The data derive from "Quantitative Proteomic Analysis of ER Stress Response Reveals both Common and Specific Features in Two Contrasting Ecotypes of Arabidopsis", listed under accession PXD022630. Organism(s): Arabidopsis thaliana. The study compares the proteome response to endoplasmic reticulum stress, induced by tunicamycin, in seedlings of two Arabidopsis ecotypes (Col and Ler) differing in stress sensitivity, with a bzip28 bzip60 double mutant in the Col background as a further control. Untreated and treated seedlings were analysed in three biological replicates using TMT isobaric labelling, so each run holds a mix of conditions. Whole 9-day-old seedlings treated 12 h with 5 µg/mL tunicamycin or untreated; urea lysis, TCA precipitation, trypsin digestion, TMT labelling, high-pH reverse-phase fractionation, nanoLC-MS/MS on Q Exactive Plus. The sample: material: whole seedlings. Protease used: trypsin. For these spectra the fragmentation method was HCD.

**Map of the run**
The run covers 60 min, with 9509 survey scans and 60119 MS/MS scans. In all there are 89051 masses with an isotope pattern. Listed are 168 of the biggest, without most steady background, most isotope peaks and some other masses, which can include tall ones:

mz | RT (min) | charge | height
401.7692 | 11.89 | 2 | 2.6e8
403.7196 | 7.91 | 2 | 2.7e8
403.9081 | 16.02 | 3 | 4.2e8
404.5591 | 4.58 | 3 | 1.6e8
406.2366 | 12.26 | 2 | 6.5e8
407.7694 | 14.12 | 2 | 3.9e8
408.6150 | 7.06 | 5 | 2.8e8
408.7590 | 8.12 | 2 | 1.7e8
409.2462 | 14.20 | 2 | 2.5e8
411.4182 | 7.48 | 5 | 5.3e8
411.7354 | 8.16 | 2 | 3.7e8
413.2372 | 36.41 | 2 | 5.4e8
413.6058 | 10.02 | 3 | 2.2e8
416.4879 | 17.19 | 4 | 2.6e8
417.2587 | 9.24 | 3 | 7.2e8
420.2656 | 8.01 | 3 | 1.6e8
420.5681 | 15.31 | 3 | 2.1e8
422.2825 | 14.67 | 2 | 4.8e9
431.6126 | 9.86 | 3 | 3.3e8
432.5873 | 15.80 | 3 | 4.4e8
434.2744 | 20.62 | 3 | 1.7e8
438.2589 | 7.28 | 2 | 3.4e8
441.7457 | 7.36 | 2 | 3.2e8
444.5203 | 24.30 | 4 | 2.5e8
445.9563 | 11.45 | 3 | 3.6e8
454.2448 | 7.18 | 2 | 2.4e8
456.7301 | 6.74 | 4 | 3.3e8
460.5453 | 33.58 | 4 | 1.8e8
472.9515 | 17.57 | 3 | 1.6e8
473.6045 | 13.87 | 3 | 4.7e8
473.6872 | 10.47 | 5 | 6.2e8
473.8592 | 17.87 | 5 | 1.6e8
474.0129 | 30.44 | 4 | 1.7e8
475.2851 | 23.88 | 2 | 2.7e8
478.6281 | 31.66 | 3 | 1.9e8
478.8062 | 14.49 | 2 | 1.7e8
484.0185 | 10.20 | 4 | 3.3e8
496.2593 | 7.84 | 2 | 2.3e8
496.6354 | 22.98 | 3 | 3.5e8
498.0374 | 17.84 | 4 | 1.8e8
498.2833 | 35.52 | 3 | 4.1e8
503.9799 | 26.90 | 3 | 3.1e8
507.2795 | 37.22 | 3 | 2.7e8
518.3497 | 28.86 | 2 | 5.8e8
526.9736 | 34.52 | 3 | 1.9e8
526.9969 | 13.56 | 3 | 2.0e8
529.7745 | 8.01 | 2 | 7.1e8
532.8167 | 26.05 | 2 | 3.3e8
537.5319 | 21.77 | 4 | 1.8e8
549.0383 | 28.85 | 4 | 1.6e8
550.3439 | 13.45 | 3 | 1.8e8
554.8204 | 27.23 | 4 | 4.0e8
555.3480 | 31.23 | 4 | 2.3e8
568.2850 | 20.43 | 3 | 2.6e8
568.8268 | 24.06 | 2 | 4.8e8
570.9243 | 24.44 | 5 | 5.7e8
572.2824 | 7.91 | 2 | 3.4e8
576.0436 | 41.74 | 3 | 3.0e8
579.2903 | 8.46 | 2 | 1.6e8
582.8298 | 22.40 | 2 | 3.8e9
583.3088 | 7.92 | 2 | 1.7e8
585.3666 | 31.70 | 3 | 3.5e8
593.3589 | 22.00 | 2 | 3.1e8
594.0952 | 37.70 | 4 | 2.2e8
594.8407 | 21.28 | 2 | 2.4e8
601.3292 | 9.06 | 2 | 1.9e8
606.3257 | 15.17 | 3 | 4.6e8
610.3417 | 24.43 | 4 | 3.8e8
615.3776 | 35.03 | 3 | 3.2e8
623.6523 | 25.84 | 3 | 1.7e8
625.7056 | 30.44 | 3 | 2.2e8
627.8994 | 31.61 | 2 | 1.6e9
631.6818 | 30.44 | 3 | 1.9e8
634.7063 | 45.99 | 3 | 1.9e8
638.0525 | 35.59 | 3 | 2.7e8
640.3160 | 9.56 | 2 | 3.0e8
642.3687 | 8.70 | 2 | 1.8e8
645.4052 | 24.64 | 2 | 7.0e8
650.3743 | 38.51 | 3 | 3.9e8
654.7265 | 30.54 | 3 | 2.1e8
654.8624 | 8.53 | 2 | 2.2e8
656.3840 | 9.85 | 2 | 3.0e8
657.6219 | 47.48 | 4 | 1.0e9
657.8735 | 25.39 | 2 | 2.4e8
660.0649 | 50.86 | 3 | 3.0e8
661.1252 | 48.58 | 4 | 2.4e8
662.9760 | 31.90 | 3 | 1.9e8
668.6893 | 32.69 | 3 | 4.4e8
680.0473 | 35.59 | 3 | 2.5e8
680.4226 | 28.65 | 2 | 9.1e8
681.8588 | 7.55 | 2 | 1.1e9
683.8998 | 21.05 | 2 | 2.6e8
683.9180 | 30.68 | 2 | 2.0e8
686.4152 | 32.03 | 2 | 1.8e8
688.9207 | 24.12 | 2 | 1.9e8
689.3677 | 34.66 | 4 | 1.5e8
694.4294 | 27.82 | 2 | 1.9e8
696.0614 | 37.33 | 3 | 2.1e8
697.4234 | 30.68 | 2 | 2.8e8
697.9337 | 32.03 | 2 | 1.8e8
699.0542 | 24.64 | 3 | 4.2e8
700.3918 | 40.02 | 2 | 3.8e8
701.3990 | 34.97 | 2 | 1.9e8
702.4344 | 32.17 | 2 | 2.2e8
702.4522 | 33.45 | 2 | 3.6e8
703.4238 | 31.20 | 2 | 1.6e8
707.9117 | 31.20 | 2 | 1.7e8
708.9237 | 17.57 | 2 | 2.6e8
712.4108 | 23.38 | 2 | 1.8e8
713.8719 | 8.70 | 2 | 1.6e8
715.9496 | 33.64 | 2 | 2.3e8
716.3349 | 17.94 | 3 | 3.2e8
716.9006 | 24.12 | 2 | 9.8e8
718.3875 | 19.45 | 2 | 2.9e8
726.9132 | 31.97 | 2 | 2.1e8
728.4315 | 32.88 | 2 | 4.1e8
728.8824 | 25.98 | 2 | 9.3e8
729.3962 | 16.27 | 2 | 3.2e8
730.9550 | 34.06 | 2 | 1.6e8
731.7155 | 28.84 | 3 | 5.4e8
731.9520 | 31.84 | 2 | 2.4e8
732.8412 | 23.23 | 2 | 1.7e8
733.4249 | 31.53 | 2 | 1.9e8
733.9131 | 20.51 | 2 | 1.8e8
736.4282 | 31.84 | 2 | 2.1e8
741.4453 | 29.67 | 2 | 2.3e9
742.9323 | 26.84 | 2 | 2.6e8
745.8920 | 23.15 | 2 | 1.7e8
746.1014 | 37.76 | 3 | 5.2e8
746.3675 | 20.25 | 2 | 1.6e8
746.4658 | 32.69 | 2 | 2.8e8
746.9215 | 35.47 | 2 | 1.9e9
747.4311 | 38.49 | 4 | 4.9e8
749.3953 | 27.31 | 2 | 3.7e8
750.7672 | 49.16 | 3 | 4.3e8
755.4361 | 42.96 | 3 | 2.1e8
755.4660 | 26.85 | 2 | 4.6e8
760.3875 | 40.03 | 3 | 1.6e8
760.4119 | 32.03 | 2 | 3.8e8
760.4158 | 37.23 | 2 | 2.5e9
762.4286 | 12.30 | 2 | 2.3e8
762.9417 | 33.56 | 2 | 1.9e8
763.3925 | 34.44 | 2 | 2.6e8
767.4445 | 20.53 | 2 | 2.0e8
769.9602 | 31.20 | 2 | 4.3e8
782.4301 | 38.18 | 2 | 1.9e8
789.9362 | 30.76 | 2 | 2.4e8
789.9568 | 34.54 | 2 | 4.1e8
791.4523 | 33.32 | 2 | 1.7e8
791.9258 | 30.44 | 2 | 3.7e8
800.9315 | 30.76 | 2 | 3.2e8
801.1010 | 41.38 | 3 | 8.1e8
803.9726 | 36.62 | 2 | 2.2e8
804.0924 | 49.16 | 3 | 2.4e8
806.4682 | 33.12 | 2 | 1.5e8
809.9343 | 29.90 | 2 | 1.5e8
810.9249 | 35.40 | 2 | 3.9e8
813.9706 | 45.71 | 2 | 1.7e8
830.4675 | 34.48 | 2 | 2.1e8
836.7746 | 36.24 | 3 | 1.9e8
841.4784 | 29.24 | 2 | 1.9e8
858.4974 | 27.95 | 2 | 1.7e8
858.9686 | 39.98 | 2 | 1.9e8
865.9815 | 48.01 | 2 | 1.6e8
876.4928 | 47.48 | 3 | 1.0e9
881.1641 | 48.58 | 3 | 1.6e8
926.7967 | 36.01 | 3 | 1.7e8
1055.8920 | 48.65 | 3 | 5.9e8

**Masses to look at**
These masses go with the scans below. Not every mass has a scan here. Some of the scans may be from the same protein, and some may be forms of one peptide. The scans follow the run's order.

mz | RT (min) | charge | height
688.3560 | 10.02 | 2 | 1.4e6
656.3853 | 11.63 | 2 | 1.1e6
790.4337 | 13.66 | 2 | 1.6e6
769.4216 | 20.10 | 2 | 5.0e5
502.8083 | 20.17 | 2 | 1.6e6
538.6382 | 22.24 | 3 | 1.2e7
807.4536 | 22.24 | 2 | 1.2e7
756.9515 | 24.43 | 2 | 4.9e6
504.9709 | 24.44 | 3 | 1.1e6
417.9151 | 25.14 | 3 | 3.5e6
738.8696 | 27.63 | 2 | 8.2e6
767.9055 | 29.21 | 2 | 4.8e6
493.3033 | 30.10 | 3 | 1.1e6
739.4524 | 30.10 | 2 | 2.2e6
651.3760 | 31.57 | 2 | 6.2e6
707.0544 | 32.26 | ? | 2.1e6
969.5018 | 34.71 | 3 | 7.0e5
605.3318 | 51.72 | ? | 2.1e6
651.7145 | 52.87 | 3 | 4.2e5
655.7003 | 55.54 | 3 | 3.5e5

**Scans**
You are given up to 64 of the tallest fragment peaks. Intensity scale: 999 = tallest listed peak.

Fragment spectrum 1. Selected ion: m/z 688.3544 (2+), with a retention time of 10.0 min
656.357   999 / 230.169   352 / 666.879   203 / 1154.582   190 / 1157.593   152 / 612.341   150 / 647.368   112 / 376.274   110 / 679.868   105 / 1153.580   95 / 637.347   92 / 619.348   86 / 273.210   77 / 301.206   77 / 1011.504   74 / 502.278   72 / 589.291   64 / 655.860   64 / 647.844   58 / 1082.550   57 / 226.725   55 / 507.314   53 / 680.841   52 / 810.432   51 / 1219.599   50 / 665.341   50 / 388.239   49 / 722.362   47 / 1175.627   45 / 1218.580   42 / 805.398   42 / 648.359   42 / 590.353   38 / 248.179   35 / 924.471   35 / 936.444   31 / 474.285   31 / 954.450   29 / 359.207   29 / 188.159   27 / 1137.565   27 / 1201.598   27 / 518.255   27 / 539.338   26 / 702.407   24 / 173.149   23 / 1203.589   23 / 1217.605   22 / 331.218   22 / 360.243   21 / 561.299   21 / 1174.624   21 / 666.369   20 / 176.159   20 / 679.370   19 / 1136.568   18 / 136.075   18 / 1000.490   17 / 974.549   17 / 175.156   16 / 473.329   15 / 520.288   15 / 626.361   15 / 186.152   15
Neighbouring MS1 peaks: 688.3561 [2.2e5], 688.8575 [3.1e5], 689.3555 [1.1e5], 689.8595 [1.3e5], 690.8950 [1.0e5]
Best match: [+229.1629]-ASNYGM[+15.9949]MK[+229.1629] (0.95)
Marked peaks: 376.274 y1 | 507.314 y2 | 301.206 b1 | 388.239 b2 | 502.278 b3 | 665.341 b4 | 722.362 b5 | 590.353 y3-64 | 647.368 y4-64 | 810.432 y5-64 | 924.471 y6-64 | 1011.504 y7-64 | 805.398 b6-64 | 936.444 b7-64 | 273.210 a1 | 360.243 a2 | 474.285 a3 | 637.347 a4 | 656.357 prec-64^2+ | 136.075 imm Y | 230.169 tag ion

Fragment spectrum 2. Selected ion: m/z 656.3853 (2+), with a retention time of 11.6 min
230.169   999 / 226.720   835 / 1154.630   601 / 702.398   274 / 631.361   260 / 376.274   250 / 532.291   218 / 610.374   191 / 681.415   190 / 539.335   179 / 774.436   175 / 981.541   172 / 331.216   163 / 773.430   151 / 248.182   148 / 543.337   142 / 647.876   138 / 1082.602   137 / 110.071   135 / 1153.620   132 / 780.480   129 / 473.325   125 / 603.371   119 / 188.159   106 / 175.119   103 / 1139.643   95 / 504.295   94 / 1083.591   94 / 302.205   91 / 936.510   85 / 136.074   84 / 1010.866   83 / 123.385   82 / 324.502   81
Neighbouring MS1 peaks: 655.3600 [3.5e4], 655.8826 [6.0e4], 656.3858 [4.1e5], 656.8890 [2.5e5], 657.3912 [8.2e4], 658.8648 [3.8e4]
Best match: [+229.1629]-TNSVAAYK[+229.1629] (0.99)
Marked peaks: 376.274 y1 | 539.335 y2 | 610.374 y3 | 681.415 y4 | 780.480 y5 | 981.541 y7 | 331.216 b1 | 532.291 b3 | 631.361 b4 | 702.398 b5 | 773.430 b6 | 936.510 b7 | 504.295 a3 | 603.371 a4 | 647.876 prec-17^2+ | 136.074 imm Y | 230.169 tag ion

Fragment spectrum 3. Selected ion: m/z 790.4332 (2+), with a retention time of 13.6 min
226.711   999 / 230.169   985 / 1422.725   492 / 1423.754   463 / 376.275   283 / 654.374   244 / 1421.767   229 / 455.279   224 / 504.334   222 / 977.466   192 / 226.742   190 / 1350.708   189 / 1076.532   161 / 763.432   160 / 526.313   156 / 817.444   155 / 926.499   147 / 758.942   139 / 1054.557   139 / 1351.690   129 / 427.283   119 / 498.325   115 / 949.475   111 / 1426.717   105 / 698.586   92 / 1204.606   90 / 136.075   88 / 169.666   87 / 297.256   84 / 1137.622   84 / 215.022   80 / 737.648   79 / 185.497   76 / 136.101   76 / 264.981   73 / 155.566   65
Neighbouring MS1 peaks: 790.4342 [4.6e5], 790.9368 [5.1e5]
Best match: [+229.1629]-PGAAQYC[+57.0215]VQK[+229.1629] (0.99)
Marked peaks: 376.275 y1 | 504.334 y2 | 763.432 y4 | 926.499 y5 | 1054.557 y6 | 455.279 b3 | 526.313 b4 | 654.374 b5 | 817.444 b6 | 977.466 b7 | 1076.532 b8 | 1204.606 b9 | 427.283 a3 | 498.325 a4 | 949.475 a7 | 136.075 imm Y | 230.169 tag ion

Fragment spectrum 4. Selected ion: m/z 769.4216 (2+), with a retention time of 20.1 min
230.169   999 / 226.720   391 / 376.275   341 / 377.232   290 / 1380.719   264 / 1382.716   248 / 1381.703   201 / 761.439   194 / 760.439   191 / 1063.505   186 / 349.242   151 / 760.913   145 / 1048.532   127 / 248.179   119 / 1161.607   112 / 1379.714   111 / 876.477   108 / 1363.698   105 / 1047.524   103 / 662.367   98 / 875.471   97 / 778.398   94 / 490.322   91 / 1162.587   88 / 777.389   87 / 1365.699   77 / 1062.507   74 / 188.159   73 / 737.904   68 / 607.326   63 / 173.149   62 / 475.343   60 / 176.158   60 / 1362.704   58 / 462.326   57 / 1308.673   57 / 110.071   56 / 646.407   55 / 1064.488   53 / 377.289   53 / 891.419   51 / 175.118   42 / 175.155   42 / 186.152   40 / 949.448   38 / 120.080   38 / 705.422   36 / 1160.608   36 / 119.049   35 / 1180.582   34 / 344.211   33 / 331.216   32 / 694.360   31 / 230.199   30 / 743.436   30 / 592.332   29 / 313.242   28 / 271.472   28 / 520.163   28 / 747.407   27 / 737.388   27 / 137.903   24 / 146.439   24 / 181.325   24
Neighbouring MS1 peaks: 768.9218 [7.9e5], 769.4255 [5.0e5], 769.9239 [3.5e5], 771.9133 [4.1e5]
Best match: [+229.1629]-FIGDDNGNVK[+229.1629] isolated at M+1 (0.99)
Marked peaks: 376.275 y1 | 475.343 y2 | 646.407 y4 | 760.439 y5 | 875.471 y6 | 1047.524 y8 | 1160.608 y9 | 377.232 b1 | 490.322 b2 | 662.367 b4 | 777.389 b5 | 891.419 b6 | 1062.507 b8 | 743.436 y5-17 | 349.242 a1 | 462.326 a2 | 120.080 imm F | 230.169 tag ion | 761.439 y5 isotope | 778.398 b5 isotope | 876.477 y6 isotope | 1048.532 y8 isotope | 1063.505 b8 isotope | 1161.607 y9 isotope

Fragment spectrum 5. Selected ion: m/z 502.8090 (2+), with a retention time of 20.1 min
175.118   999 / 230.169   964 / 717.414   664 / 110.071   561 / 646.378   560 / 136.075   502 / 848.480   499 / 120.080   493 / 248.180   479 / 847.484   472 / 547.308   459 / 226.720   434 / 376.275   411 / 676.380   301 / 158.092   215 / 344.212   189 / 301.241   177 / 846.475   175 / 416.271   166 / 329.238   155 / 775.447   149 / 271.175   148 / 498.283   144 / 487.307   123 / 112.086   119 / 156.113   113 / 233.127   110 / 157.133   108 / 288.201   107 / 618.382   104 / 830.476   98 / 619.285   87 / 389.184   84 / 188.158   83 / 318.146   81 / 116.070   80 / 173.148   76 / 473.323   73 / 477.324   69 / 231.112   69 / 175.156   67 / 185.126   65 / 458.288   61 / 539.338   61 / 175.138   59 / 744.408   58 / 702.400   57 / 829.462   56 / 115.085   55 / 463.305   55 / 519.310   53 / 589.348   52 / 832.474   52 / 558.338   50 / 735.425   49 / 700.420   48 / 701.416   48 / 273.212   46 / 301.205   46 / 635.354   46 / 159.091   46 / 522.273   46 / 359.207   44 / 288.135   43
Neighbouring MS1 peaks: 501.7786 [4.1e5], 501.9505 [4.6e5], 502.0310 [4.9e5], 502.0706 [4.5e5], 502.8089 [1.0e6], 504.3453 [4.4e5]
Best match: [+229.1629]-VSMVAIR (0.99)
Marked peaks: 175.118 y1 | 288.201 y2 | 589.348 y5 | 676.380 y6 | 329.238 b1 | 416.271 b2 | 547.308 b3 | 646.378 b4 | 717.414 b5 | 158.092 y1-17 | 271.175 y2-17 | 301.241 a1 | 519.310 a3 | 618.382 a4 | 318.146 internal SMV | 389.184 internal SMVA | 112.086 imm R-17 | 230.169 tag ion

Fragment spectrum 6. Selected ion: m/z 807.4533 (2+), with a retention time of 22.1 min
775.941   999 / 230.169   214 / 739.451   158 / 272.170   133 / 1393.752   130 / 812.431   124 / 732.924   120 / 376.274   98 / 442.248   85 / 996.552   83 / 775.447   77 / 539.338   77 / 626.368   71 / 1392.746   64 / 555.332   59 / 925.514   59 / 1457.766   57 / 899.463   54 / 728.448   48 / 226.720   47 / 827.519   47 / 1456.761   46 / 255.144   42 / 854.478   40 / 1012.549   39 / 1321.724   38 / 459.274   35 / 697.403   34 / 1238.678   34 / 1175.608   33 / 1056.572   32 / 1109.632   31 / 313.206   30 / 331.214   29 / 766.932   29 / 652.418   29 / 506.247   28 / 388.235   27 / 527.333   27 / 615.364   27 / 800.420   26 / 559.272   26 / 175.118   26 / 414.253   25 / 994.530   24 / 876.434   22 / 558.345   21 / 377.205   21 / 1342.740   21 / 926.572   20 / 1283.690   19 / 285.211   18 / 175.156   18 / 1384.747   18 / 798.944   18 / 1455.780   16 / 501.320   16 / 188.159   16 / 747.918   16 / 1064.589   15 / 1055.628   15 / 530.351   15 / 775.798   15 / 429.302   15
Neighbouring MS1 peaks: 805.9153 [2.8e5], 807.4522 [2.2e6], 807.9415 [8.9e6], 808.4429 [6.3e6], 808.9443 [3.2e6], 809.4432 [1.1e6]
Best match: [+229.1629]-TQVGLVVESAEPR (0.99)
Marked peaks: 175.118 y1 | 272.170 y2 | 559.272 y5 | 1056.572 y10 | 1283.690 y12 | 331.214 b1 | 459.274 b2 | 558.345 b3 | 615.364 b4 | 728.448 b5 | 827.519 b6 | 926.572 b7 | 1055.628 b8 | 1342.740 b11 | 255.144 y2-17 | 442.248 b2-17 | 530.351 a3 | 798.944 prec-17^2+ | 230.169 tag ion

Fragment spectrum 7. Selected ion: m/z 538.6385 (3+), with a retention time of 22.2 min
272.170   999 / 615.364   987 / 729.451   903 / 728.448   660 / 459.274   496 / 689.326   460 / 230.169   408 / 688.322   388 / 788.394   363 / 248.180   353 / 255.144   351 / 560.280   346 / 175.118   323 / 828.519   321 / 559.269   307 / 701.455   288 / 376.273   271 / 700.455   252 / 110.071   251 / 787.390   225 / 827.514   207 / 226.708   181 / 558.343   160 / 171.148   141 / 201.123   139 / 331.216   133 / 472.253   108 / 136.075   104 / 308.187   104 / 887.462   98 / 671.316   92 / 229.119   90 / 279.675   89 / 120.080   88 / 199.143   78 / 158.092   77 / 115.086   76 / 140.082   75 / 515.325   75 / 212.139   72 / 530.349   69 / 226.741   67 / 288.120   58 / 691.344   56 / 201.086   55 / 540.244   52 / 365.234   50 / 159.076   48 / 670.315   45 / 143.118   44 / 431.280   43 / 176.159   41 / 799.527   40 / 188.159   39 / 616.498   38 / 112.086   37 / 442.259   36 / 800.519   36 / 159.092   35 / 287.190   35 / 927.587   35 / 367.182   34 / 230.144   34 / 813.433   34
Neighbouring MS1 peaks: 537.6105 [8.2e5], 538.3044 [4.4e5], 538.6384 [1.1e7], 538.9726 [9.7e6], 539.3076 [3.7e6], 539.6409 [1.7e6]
Same neutral mass as scan 6, at another charge and at about the same time. Shared peaks include that scan's b1, b2, b3, b4, b5, b6, y1 and y2.
Best match: [+229.1629]-TQVGLVVESAEPR (0.99)
Marked peaks: 175.118 y1 | 272.170 y2 | 472.253 y4 | 688.322 y6 | 787.390 y7 | 331.216 b1 | 459.274 b2 | 558.343 b3 | 615.364 b4 | 728.448 b5 | 827.514 b6 | 158.092 y1-17 | 255.144 y2-17 | 670.315 y6-18 | 431.280 a2 | 530.349 a3 | 700.455 a5 | 799.527 a6 | 159.076 internal SA | 171.148 internal VV-28 | 199.143 internal VV | 201.086 internal AE | 201.123 internal VE-28 | 229.119 internal VE | 288.120 internal ESA | 112.086 imm R-17 | 230.169 tag ion | 800.519 a6 isotope

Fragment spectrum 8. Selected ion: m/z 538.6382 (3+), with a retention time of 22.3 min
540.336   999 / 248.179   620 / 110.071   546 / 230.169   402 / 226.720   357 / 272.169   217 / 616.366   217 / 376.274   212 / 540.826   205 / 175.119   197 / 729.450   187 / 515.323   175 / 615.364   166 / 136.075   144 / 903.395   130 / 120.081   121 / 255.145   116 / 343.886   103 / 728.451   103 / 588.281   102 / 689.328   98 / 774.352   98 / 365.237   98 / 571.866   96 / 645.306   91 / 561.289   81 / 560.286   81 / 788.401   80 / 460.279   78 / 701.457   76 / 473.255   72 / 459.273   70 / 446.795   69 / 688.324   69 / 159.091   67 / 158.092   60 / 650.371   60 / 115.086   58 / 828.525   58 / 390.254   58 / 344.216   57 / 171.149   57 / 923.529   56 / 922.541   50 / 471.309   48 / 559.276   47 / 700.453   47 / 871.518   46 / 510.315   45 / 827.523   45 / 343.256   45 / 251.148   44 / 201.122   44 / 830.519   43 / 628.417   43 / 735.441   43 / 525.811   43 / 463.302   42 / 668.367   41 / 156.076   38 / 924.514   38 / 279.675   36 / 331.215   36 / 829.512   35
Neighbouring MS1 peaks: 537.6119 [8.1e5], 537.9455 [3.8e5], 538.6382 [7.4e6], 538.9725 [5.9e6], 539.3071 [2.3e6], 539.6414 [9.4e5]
Same neutral mass as scan 6, in a different charge state and at about the same time. Shared peaks include that scan's b1, b2, b4, b5, b6, y1, y2 and y5.
Best match: [+229.1629]-TQVGLVVESAEPR (0.99)
Marked peaks: 175.119 y1 | 272.169 y2 | 559.276 y5 | 688.324 y6 | 331.215 b1 | 459.273 b2 | 615.364 b4 | 728.451 b5 | 827.523 b6 | 158.092 y1-17 | 255.145 y2-17 | 540.336 b3-18 | 700.453 a5 | 230.169 tag ion

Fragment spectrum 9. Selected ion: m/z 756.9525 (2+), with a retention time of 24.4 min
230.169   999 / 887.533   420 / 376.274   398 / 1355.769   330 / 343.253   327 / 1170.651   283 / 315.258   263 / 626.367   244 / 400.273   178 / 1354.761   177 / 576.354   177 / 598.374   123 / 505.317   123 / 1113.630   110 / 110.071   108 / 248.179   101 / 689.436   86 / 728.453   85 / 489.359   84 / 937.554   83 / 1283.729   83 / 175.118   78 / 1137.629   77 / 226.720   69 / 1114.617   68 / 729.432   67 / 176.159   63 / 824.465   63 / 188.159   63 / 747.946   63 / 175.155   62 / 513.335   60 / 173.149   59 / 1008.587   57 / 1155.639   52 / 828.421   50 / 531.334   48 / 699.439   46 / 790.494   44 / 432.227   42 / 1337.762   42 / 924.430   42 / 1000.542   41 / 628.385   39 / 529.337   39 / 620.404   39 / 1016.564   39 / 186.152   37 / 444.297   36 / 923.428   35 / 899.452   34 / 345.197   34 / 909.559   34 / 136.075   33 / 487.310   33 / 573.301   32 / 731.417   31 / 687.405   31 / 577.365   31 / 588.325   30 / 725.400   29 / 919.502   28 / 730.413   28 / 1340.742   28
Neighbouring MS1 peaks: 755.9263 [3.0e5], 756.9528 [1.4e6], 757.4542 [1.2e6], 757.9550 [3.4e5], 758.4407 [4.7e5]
Best match: [+229.1629]-LGPEPTLAEK[+229.1629] (0.99)
Marked peaks: 376.274 y1 | 505.317 y2 | 576.354 y3 | 689.436 y4 | 887.533 y6 | 1113.630 y8 | 1170.651 y9 | 343.253 b1 | 400.273 b2 | 626.367 b4 | 824.465 b6 | 937.554 b7 | 1008.587 b8 | 1137.629 b9 | 487.310 y2-18 | 315.258 a1 | 598.374 a4 | 909.559 a7 | 747.946 prec-18^2+ | 230.169 tag ion | 577.365 y3 isotope | 1114.617 y8 isotope

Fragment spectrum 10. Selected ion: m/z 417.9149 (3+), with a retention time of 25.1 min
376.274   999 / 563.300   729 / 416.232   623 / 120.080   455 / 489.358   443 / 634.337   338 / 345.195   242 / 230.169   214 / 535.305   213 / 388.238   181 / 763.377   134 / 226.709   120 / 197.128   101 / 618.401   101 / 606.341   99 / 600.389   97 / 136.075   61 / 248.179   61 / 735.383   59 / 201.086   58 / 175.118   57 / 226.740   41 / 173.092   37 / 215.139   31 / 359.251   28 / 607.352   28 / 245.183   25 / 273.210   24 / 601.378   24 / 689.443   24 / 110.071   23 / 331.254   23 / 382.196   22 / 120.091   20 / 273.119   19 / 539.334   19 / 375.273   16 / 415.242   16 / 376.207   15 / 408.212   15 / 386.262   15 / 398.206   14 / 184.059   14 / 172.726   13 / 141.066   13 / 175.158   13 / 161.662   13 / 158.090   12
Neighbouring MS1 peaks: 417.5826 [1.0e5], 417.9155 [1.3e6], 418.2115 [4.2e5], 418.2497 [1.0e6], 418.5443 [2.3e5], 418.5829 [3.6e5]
Best match: [+229.1629]-DAFAELK[+229.1629] (0.99)
Marked peaks: 376.274 y1 | 489.358 y2 | 245.183 y2^2+ | 618.401 y3 | 689.443 y4 | 345.195 b1 | 416.232 b2 | 563.300 b3 | 634.337 b4 | 763.377 b5 | 359.251 y1-17 | 600.389 y3-18 | 601.378 y3-17 | 388.238 a2 | 535.305 a3 | 606.341 a4 | 735.383 a5 | 173.092 internal AE-28 | 201.086 internal AE | 120.080 imm F | 230.169 tag ion | 607.352 a4 isotope

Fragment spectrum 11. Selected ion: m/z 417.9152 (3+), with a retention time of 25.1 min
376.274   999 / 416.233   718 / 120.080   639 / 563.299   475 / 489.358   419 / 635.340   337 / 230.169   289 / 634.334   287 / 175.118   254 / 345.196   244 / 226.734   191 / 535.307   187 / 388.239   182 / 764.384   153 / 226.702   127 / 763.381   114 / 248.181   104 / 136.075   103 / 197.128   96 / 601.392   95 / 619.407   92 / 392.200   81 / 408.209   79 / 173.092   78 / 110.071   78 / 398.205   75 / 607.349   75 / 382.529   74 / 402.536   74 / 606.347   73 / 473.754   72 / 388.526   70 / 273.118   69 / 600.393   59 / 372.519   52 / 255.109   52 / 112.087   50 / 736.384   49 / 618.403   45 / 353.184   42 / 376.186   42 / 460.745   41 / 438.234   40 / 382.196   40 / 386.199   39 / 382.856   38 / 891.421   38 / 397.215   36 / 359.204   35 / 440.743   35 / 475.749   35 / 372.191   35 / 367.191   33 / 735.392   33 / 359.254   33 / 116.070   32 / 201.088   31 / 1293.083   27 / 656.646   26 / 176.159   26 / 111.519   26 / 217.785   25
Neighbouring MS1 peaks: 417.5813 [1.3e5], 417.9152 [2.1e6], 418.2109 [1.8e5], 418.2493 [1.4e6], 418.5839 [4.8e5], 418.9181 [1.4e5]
Same precursor as scan 10 and at about the same time. Shared peaks include scan 10's b1, b2, b3, b4, b5, y1, y2 and y3.
Best match: [+229.1629]-DAFAELK[+229.1629] (0.99)
Marked peaks: 376.274 y1 | 489.358 y2 | 618.403 y3 | 345.196 b1 | 416.233 b2 | 563.299 b3 | 634.334 b4 | 763.381 b5 | 600.393 y3-18 | 388.239 a2 | 535.307 a3 | 606.347 a4 | 735.392 a5 | 173.092 internal AE-28 | 201.088 internal AE | 120.080 imm F | 230.169 tag ion

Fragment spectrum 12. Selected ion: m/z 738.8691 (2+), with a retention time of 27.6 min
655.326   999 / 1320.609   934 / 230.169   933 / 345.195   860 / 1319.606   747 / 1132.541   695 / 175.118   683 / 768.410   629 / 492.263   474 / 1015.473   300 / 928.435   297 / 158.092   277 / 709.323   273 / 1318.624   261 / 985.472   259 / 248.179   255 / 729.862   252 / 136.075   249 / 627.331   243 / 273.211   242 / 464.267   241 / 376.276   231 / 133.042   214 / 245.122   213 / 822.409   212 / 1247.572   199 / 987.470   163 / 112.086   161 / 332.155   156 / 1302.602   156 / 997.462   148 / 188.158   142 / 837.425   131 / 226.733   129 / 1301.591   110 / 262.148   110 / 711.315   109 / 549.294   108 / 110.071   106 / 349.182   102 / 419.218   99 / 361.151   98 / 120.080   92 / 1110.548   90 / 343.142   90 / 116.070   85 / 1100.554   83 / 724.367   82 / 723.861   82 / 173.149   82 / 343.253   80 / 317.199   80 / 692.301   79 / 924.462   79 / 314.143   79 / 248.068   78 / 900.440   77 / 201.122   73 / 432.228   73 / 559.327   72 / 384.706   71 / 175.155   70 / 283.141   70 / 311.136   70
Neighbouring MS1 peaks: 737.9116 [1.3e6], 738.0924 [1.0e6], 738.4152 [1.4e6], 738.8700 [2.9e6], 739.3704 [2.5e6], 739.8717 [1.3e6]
Best match: [+229.1629]-DFYIC[+57.0215]SLSSR (0.99)
Marked peaks: 175.118 y1 | 262.148 y2 | 349.182 y3 | 549.294 y5 | 709.323 y6 | 822.409 y7 | 985.472 y8 | 1132.541 y9 | 345.195 b1 | 492.263 b2 | 655.326 b3 | 768.410 b4 | 928.435 b5 | 1015.473 b6 | 158.092 y1-17 | 245.122 y2-17 | 332.155 y3-17 | 692.301 y6-17 | 997.462 b6-18 | 1110.548 b7-18 | 317.199 a1 | 464.267 a2 | 627.331 a3 | 900.440 a5 | 987.470 a6 | 729.862 prec-18^2+ | 201.122 internal SL | 248.068 internal C[+57.0215]S | 283.141 internal FY-28 | 311.136 internal FY | 343.142 internal IC[+57.0215]S-18 | 361.151 internal IC[+57.0215]S | 112.086 imm R-17 | 120.080 imm F | 133.042 imm C(cam) | 136.075 imm Y | 230.169 tag ion

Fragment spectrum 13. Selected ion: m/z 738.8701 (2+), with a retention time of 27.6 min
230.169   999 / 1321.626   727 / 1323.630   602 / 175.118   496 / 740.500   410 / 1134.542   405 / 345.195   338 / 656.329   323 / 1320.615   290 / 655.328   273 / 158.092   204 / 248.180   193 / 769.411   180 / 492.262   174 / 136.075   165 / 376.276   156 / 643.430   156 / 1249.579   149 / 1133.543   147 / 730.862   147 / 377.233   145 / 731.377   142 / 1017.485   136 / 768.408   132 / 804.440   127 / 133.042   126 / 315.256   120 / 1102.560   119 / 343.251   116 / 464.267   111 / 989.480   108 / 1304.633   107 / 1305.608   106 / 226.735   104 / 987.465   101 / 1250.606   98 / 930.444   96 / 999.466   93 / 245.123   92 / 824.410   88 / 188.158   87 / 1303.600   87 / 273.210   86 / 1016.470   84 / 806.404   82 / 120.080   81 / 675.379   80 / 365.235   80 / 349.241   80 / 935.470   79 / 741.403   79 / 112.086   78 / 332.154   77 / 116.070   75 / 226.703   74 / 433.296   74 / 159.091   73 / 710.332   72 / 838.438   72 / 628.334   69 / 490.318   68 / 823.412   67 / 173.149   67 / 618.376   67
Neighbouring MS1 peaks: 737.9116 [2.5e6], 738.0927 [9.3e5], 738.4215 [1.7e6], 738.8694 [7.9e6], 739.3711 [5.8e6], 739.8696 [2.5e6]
The same precursor as scan 12 and at about the same time. Shared peaks include scan 12's b1, b2, b3, b4 and y1.
Best match: [+229.1629]-DFYIC[+57.0215]SLSSR (0.99)
Marked peaks: 175.118 y1 | 345.195 b1 | 492.262 b2 | 655.328 b3 | 768.408 b4 | 158.092 y1-17 | 245.123 y2-17 | 332.154 y3-17 | 464.267 a2 | 112.086 imm R-17 | 120.080 imm F | 133.042 imm C(cam) | 136.075 imm Y | 230.169 tag ion

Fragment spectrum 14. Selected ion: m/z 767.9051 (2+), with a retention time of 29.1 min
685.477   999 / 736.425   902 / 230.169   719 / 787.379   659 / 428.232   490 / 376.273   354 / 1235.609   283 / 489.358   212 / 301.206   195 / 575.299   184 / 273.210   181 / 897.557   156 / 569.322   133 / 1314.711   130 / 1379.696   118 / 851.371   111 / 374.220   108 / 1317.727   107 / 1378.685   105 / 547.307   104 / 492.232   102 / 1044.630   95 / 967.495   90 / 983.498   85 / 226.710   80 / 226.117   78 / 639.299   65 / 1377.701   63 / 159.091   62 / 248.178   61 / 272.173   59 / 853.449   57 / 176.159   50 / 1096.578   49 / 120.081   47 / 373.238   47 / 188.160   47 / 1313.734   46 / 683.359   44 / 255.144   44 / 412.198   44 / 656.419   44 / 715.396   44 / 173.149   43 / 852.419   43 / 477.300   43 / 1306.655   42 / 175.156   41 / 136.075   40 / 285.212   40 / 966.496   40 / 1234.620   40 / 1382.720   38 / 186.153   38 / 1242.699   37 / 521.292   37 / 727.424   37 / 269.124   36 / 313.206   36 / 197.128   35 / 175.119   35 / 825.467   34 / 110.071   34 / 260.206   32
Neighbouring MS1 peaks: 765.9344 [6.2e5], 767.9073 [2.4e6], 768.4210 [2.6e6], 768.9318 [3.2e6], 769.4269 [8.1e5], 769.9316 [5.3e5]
Best match: [+229.1629]-APGNPWPQWPR (0.90)
Marked peaks: 175.119 y1 | 272.173 y2 | 683.359 y5 | 966.496 y7 | 1234.620 y10 | 301.206 b1 | 569.322 b4 | 255.144 y2-17 | 852.419 y6-17 | 273.210 a1 | 159.091 imm W | 230.169 tag ion

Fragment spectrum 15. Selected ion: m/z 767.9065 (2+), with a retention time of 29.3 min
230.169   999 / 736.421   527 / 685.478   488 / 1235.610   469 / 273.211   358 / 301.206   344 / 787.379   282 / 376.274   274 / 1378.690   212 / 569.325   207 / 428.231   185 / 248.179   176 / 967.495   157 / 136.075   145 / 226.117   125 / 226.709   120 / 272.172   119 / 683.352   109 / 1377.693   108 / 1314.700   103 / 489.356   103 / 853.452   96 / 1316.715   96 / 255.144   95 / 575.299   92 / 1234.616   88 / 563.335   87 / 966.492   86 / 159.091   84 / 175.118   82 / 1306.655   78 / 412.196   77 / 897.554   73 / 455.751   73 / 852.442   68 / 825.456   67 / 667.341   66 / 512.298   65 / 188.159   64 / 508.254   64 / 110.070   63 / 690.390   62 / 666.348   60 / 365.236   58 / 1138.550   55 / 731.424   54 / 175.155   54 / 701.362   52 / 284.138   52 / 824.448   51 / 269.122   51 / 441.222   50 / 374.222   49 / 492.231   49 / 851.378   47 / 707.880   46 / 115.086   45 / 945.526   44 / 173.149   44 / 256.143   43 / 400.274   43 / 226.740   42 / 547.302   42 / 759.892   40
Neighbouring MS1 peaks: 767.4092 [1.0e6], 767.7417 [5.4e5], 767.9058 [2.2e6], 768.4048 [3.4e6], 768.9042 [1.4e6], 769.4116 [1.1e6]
Same precursor as scan 14 and at about the same time. Recurring here: that scan's b1, b4, y1, y2, y5, y7 and y10.
Best match: [+229.1629]-APGNPWPQWPR (0.99)
Marked peaks: 175.118 y1 | 272.172 y2 | 683.352 y5 | 966.492 y7 | 1234.616 y10 | 301.206 b1 | 569.325 b4 | 852.442 b6 | 255.144 y2-17 | 441.222 y3-17 | 666.348 y5-17 | 273.211 a1 | 824.448 a6 | 269.122 internal PGN | 412.196 internal WPQ | 159.091 imm W | 230.169 tag ion

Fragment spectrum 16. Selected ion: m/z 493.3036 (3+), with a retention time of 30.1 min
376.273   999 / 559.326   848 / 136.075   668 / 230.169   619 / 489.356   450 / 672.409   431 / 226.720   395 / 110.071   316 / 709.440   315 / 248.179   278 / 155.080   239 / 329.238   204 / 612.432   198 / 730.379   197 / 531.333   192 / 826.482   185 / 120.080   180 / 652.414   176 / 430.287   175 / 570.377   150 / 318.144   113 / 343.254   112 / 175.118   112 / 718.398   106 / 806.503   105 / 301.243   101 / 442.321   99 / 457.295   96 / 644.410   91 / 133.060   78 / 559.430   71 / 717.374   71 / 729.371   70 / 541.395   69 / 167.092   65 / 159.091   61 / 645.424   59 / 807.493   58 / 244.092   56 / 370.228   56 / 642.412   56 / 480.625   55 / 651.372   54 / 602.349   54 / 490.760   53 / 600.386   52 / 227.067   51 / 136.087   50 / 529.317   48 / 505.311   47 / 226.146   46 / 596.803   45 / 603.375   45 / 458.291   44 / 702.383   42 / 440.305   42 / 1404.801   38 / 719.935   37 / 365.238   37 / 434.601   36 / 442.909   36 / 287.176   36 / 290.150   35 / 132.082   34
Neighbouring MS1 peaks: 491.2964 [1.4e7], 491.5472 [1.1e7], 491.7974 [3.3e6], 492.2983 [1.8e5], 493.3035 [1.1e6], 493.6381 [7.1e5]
Best match: [+229.1629]-VTELPGYIK[+229.1629] (0.99)
Marked peaks: 376.273 y1 | 489.356 y2 | 652.414 y3 | 709.440 y4 | 329.238 b1 | 430.287 b2 | 559.326 b3 | 672.409 b4 | 826.482 b6 | 301.243 a1 | 531.333 a3 | 644.410 a4 | 155.080 internal PG | 318.144 internal PGY | 136.075 imm Y | 230.169 tag ion | 645.424 a4 isotope

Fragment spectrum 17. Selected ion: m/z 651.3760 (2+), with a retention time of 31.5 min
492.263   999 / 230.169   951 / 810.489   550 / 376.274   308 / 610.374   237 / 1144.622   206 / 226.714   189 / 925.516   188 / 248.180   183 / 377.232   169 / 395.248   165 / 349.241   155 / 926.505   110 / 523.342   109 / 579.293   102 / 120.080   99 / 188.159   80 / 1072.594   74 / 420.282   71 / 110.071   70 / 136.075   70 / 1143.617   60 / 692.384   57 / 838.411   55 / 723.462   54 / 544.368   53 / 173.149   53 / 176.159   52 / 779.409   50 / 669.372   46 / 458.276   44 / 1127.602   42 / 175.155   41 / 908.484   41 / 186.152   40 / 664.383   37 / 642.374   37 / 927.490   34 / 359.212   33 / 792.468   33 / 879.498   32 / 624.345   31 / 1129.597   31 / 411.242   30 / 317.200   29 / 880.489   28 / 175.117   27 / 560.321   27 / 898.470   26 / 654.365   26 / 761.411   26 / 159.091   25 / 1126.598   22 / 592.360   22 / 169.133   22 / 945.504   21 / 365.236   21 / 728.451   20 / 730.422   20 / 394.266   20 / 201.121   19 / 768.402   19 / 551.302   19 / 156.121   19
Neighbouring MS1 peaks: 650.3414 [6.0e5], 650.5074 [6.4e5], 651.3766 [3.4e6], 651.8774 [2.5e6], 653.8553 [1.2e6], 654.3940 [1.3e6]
Best match: [+229.1629]-FDSLSFK[+229.1629] (0.99)
Marked peaks: 376.274 y1 | 523.342 y2 | 610.374 y3 | 723.462 y4 | 810.489 y5 | 925.516 y6 | 492.263 b2 | 579.293 b3 | 692.384 b4 | 779.409 b5 | 592.360 y3-18 | 349.241 a1 | 551.302 a3 | 664.383 a4 | 642.374 prec-18^2+ | 201.121 internal SL | 120.080 imm F | 230.169 tag ion | 926.505 y6 isotope

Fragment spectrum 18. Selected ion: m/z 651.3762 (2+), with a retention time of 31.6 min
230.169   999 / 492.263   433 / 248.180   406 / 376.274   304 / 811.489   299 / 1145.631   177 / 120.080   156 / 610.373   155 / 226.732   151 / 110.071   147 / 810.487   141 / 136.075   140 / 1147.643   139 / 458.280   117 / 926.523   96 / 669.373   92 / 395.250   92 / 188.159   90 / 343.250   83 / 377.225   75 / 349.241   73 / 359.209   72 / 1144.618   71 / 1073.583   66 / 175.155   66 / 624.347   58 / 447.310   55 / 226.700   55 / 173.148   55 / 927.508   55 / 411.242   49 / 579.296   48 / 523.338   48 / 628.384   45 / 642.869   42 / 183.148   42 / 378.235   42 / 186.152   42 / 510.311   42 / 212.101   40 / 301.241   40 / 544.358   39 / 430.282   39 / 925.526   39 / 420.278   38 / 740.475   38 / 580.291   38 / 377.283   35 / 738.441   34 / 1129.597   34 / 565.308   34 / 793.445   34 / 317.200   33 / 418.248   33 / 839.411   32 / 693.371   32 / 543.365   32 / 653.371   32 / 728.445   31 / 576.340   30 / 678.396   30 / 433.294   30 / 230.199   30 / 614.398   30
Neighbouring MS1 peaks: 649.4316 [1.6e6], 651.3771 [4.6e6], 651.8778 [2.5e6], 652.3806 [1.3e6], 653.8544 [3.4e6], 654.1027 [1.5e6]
Same precursor as scan 17 and at about the same time. Recurring here: scan 17's b2, b3, y1, y2, y3 and y5.
Best match: [+229.1629]-FDSLSFK[+229.1629] (0.99)
Marked peaks: 376.274 y1 | 523.338 y2 | 610.373 y3 | 810.487 y5 | 492.263 b2 | 579.296 b3 | 349.241 a1 | 642.869 prec-17^2+ | 120.080 imm F | 230.169 tag ion | 377.283 y1 isotope | 580.291 b3 isotope

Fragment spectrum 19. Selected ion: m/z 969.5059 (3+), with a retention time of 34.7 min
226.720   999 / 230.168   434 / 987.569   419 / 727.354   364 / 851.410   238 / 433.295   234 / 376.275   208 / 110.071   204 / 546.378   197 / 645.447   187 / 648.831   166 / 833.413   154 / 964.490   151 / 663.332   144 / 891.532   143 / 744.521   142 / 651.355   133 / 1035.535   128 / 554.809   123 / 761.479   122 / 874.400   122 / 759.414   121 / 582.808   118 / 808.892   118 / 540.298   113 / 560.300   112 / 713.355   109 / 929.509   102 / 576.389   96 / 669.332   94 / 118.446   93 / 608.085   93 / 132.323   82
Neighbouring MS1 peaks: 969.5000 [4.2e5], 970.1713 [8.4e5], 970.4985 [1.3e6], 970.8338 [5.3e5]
Best match: [+229.1629]-AVVEGLGDHGC[+57.0215]EYMTGGTVVVLGK[+229.1629] (0.90)
Marked peaks: 376.275 y1 | 433.295 y2 | 546.378 y3 | 645.447 y4 | 744.521 y5 | 582.808 b10^2+ | 727.354 b12^2+ | 808.892 b13^2+ | 874.400 b14^2+ | 110.071 imm H | 230.168 tag ion

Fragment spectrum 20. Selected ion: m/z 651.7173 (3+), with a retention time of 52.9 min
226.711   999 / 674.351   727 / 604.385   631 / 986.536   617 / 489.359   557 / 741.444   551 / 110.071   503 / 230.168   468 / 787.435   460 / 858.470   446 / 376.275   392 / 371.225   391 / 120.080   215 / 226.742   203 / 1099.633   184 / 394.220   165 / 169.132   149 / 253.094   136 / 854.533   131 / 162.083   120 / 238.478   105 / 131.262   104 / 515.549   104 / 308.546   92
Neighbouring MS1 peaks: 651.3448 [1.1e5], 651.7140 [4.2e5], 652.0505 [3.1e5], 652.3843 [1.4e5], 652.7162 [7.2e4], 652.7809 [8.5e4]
Best match: [+229.1629]-SIEDLAQLIHDLK[+229.1629] (0.99)
Marked peaks: 376.275 y1 | 489.359 y2 | 604.385 y3 | 741.444 y4 | 371.225 y4^2+ | 854.533 y5 | 674.351 b4 | 787.435 b5 | 858.470 b6 | 986.536 b7 | 1099.633 b8 | 253.094 internal HD | 110.071 imm H | 230.168 tag ion

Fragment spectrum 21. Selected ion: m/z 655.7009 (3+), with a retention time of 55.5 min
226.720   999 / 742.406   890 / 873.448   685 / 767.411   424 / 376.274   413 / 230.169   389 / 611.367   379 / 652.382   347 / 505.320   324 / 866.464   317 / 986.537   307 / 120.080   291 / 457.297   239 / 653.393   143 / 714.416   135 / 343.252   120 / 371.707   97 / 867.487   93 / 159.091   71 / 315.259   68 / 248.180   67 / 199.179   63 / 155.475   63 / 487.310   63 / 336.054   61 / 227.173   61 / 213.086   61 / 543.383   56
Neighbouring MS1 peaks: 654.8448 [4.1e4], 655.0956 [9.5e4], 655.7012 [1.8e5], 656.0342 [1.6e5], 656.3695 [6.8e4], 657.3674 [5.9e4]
Best match: [+229.1629]-LNPGMMLLVDFEK[+229.1629] (0.99)
Marked peaks: 376.274 y1 | 505.320 y2 | 652.382 y3 | 767.411 y4 | 866.464 y5 | 343.252 b1 | 457.297 b2 | 611.367 b4 | 742.406 b5 | 873.448 b6 | 986.537 b7 | 487.310 y2-18 | 315.259 a1 | 714.416 a5 | 199.179 internal LL-28 | 227.173 internal LL | 120.080 imm F | 230.169 tag ion | 653.393 y3 isotope

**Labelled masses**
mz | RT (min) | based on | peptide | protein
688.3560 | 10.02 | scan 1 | [+229.1629]-ASNYGM[+15.9949]MK[+229.1629] | GLT1
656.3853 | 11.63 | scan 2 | [+229.1629]-TNSVAAYK[+229.1629] | GLT1
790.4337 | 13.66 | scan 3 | [+229.1629]-PGAAQYC[+57.0215]VQK[+229.1629] | GLT1
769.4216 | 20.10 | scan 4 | [+229.1629]-FIGDDNGNVK[+229.1629] isolated at M+1 | GLT1
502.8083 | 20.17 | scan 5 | [+229.1629]-VSMVAIR | GLT1
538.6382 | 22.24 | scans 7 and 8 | [+229.1629]-TQVGLVVESAEPR | GLT1
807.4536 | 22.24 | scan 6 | [+229.1629]-TQVGLVVESAEPR | GLT1
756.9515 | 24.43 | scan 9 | [+229.1629]-LGPEPTLAEK[+229.1629] | GLT1
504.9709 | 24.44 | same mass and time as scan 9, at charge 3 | [+229.1629]-LGPEPTLAEK[+229.1629] | GLT1
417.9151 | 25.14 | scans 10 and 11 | [+229.1629]-DAFAELK[+229.1629] | GLT1
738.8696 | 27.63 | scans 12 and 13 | [+229.1629]-DFYIC[+57.0215]SLSSR | GLT1
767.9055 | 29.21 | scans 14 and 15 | [+229.1629]-APGNPWPQWPR | GLT1
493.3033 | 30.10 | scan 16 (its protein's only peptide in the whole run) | [+229.1629]-VTELPGYIK[+229.1629] | AT4g30010/F6G3_40 (Q9SZV4) (rests on one peptide)
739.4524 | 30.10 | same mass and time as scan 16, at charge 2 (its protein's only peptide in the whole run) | [+229.1629]-VTELPGYIK[+229.1629] | AT4g30010/F6G3_40 (Q9SZV4) (rests on one peptide)
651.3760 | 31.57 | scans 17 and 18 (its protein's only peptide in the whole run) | [+229.1629]-FDSLSFK[+229.1629] | Rab-GAP TBC domain-containing protein (A0A5S9WZD1) (rests on one peptide)
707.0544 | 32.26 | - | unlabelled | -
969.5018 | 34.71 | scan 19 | [+229.1629]-AVVEGLGDHGC[+57.0215]EYMTGGTVVVLGK[+229.1629] | GLT1
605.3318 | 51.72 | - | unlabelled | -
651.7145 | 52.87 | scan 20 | [+229.1629]-SIEDLAQLIHDLK[+229.1629] | GLT1
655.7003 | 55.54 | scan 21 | [+229.1629]-LNPGMMLLVDFEK[+229.1629] | GLT1

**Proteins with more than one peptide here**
- Scans 1, 2, 3, 4, 5, 6, 7, 8, 9, 10, 11, 12, 13, 14, 15, 19, 20 and 21: 13 peptides of Glutamate synthase 1 [NADH], chloroplastic (GLT1, Q9LV03). These scans cover residues 269-275, 287-296, 510-522, 783-795, 850-857, 963-970, 1138-1150, 1360-1369, 1522-1545, 1665-1671, 2029-2039, 2068-2077 and 2118-2127 of its 2208 residues.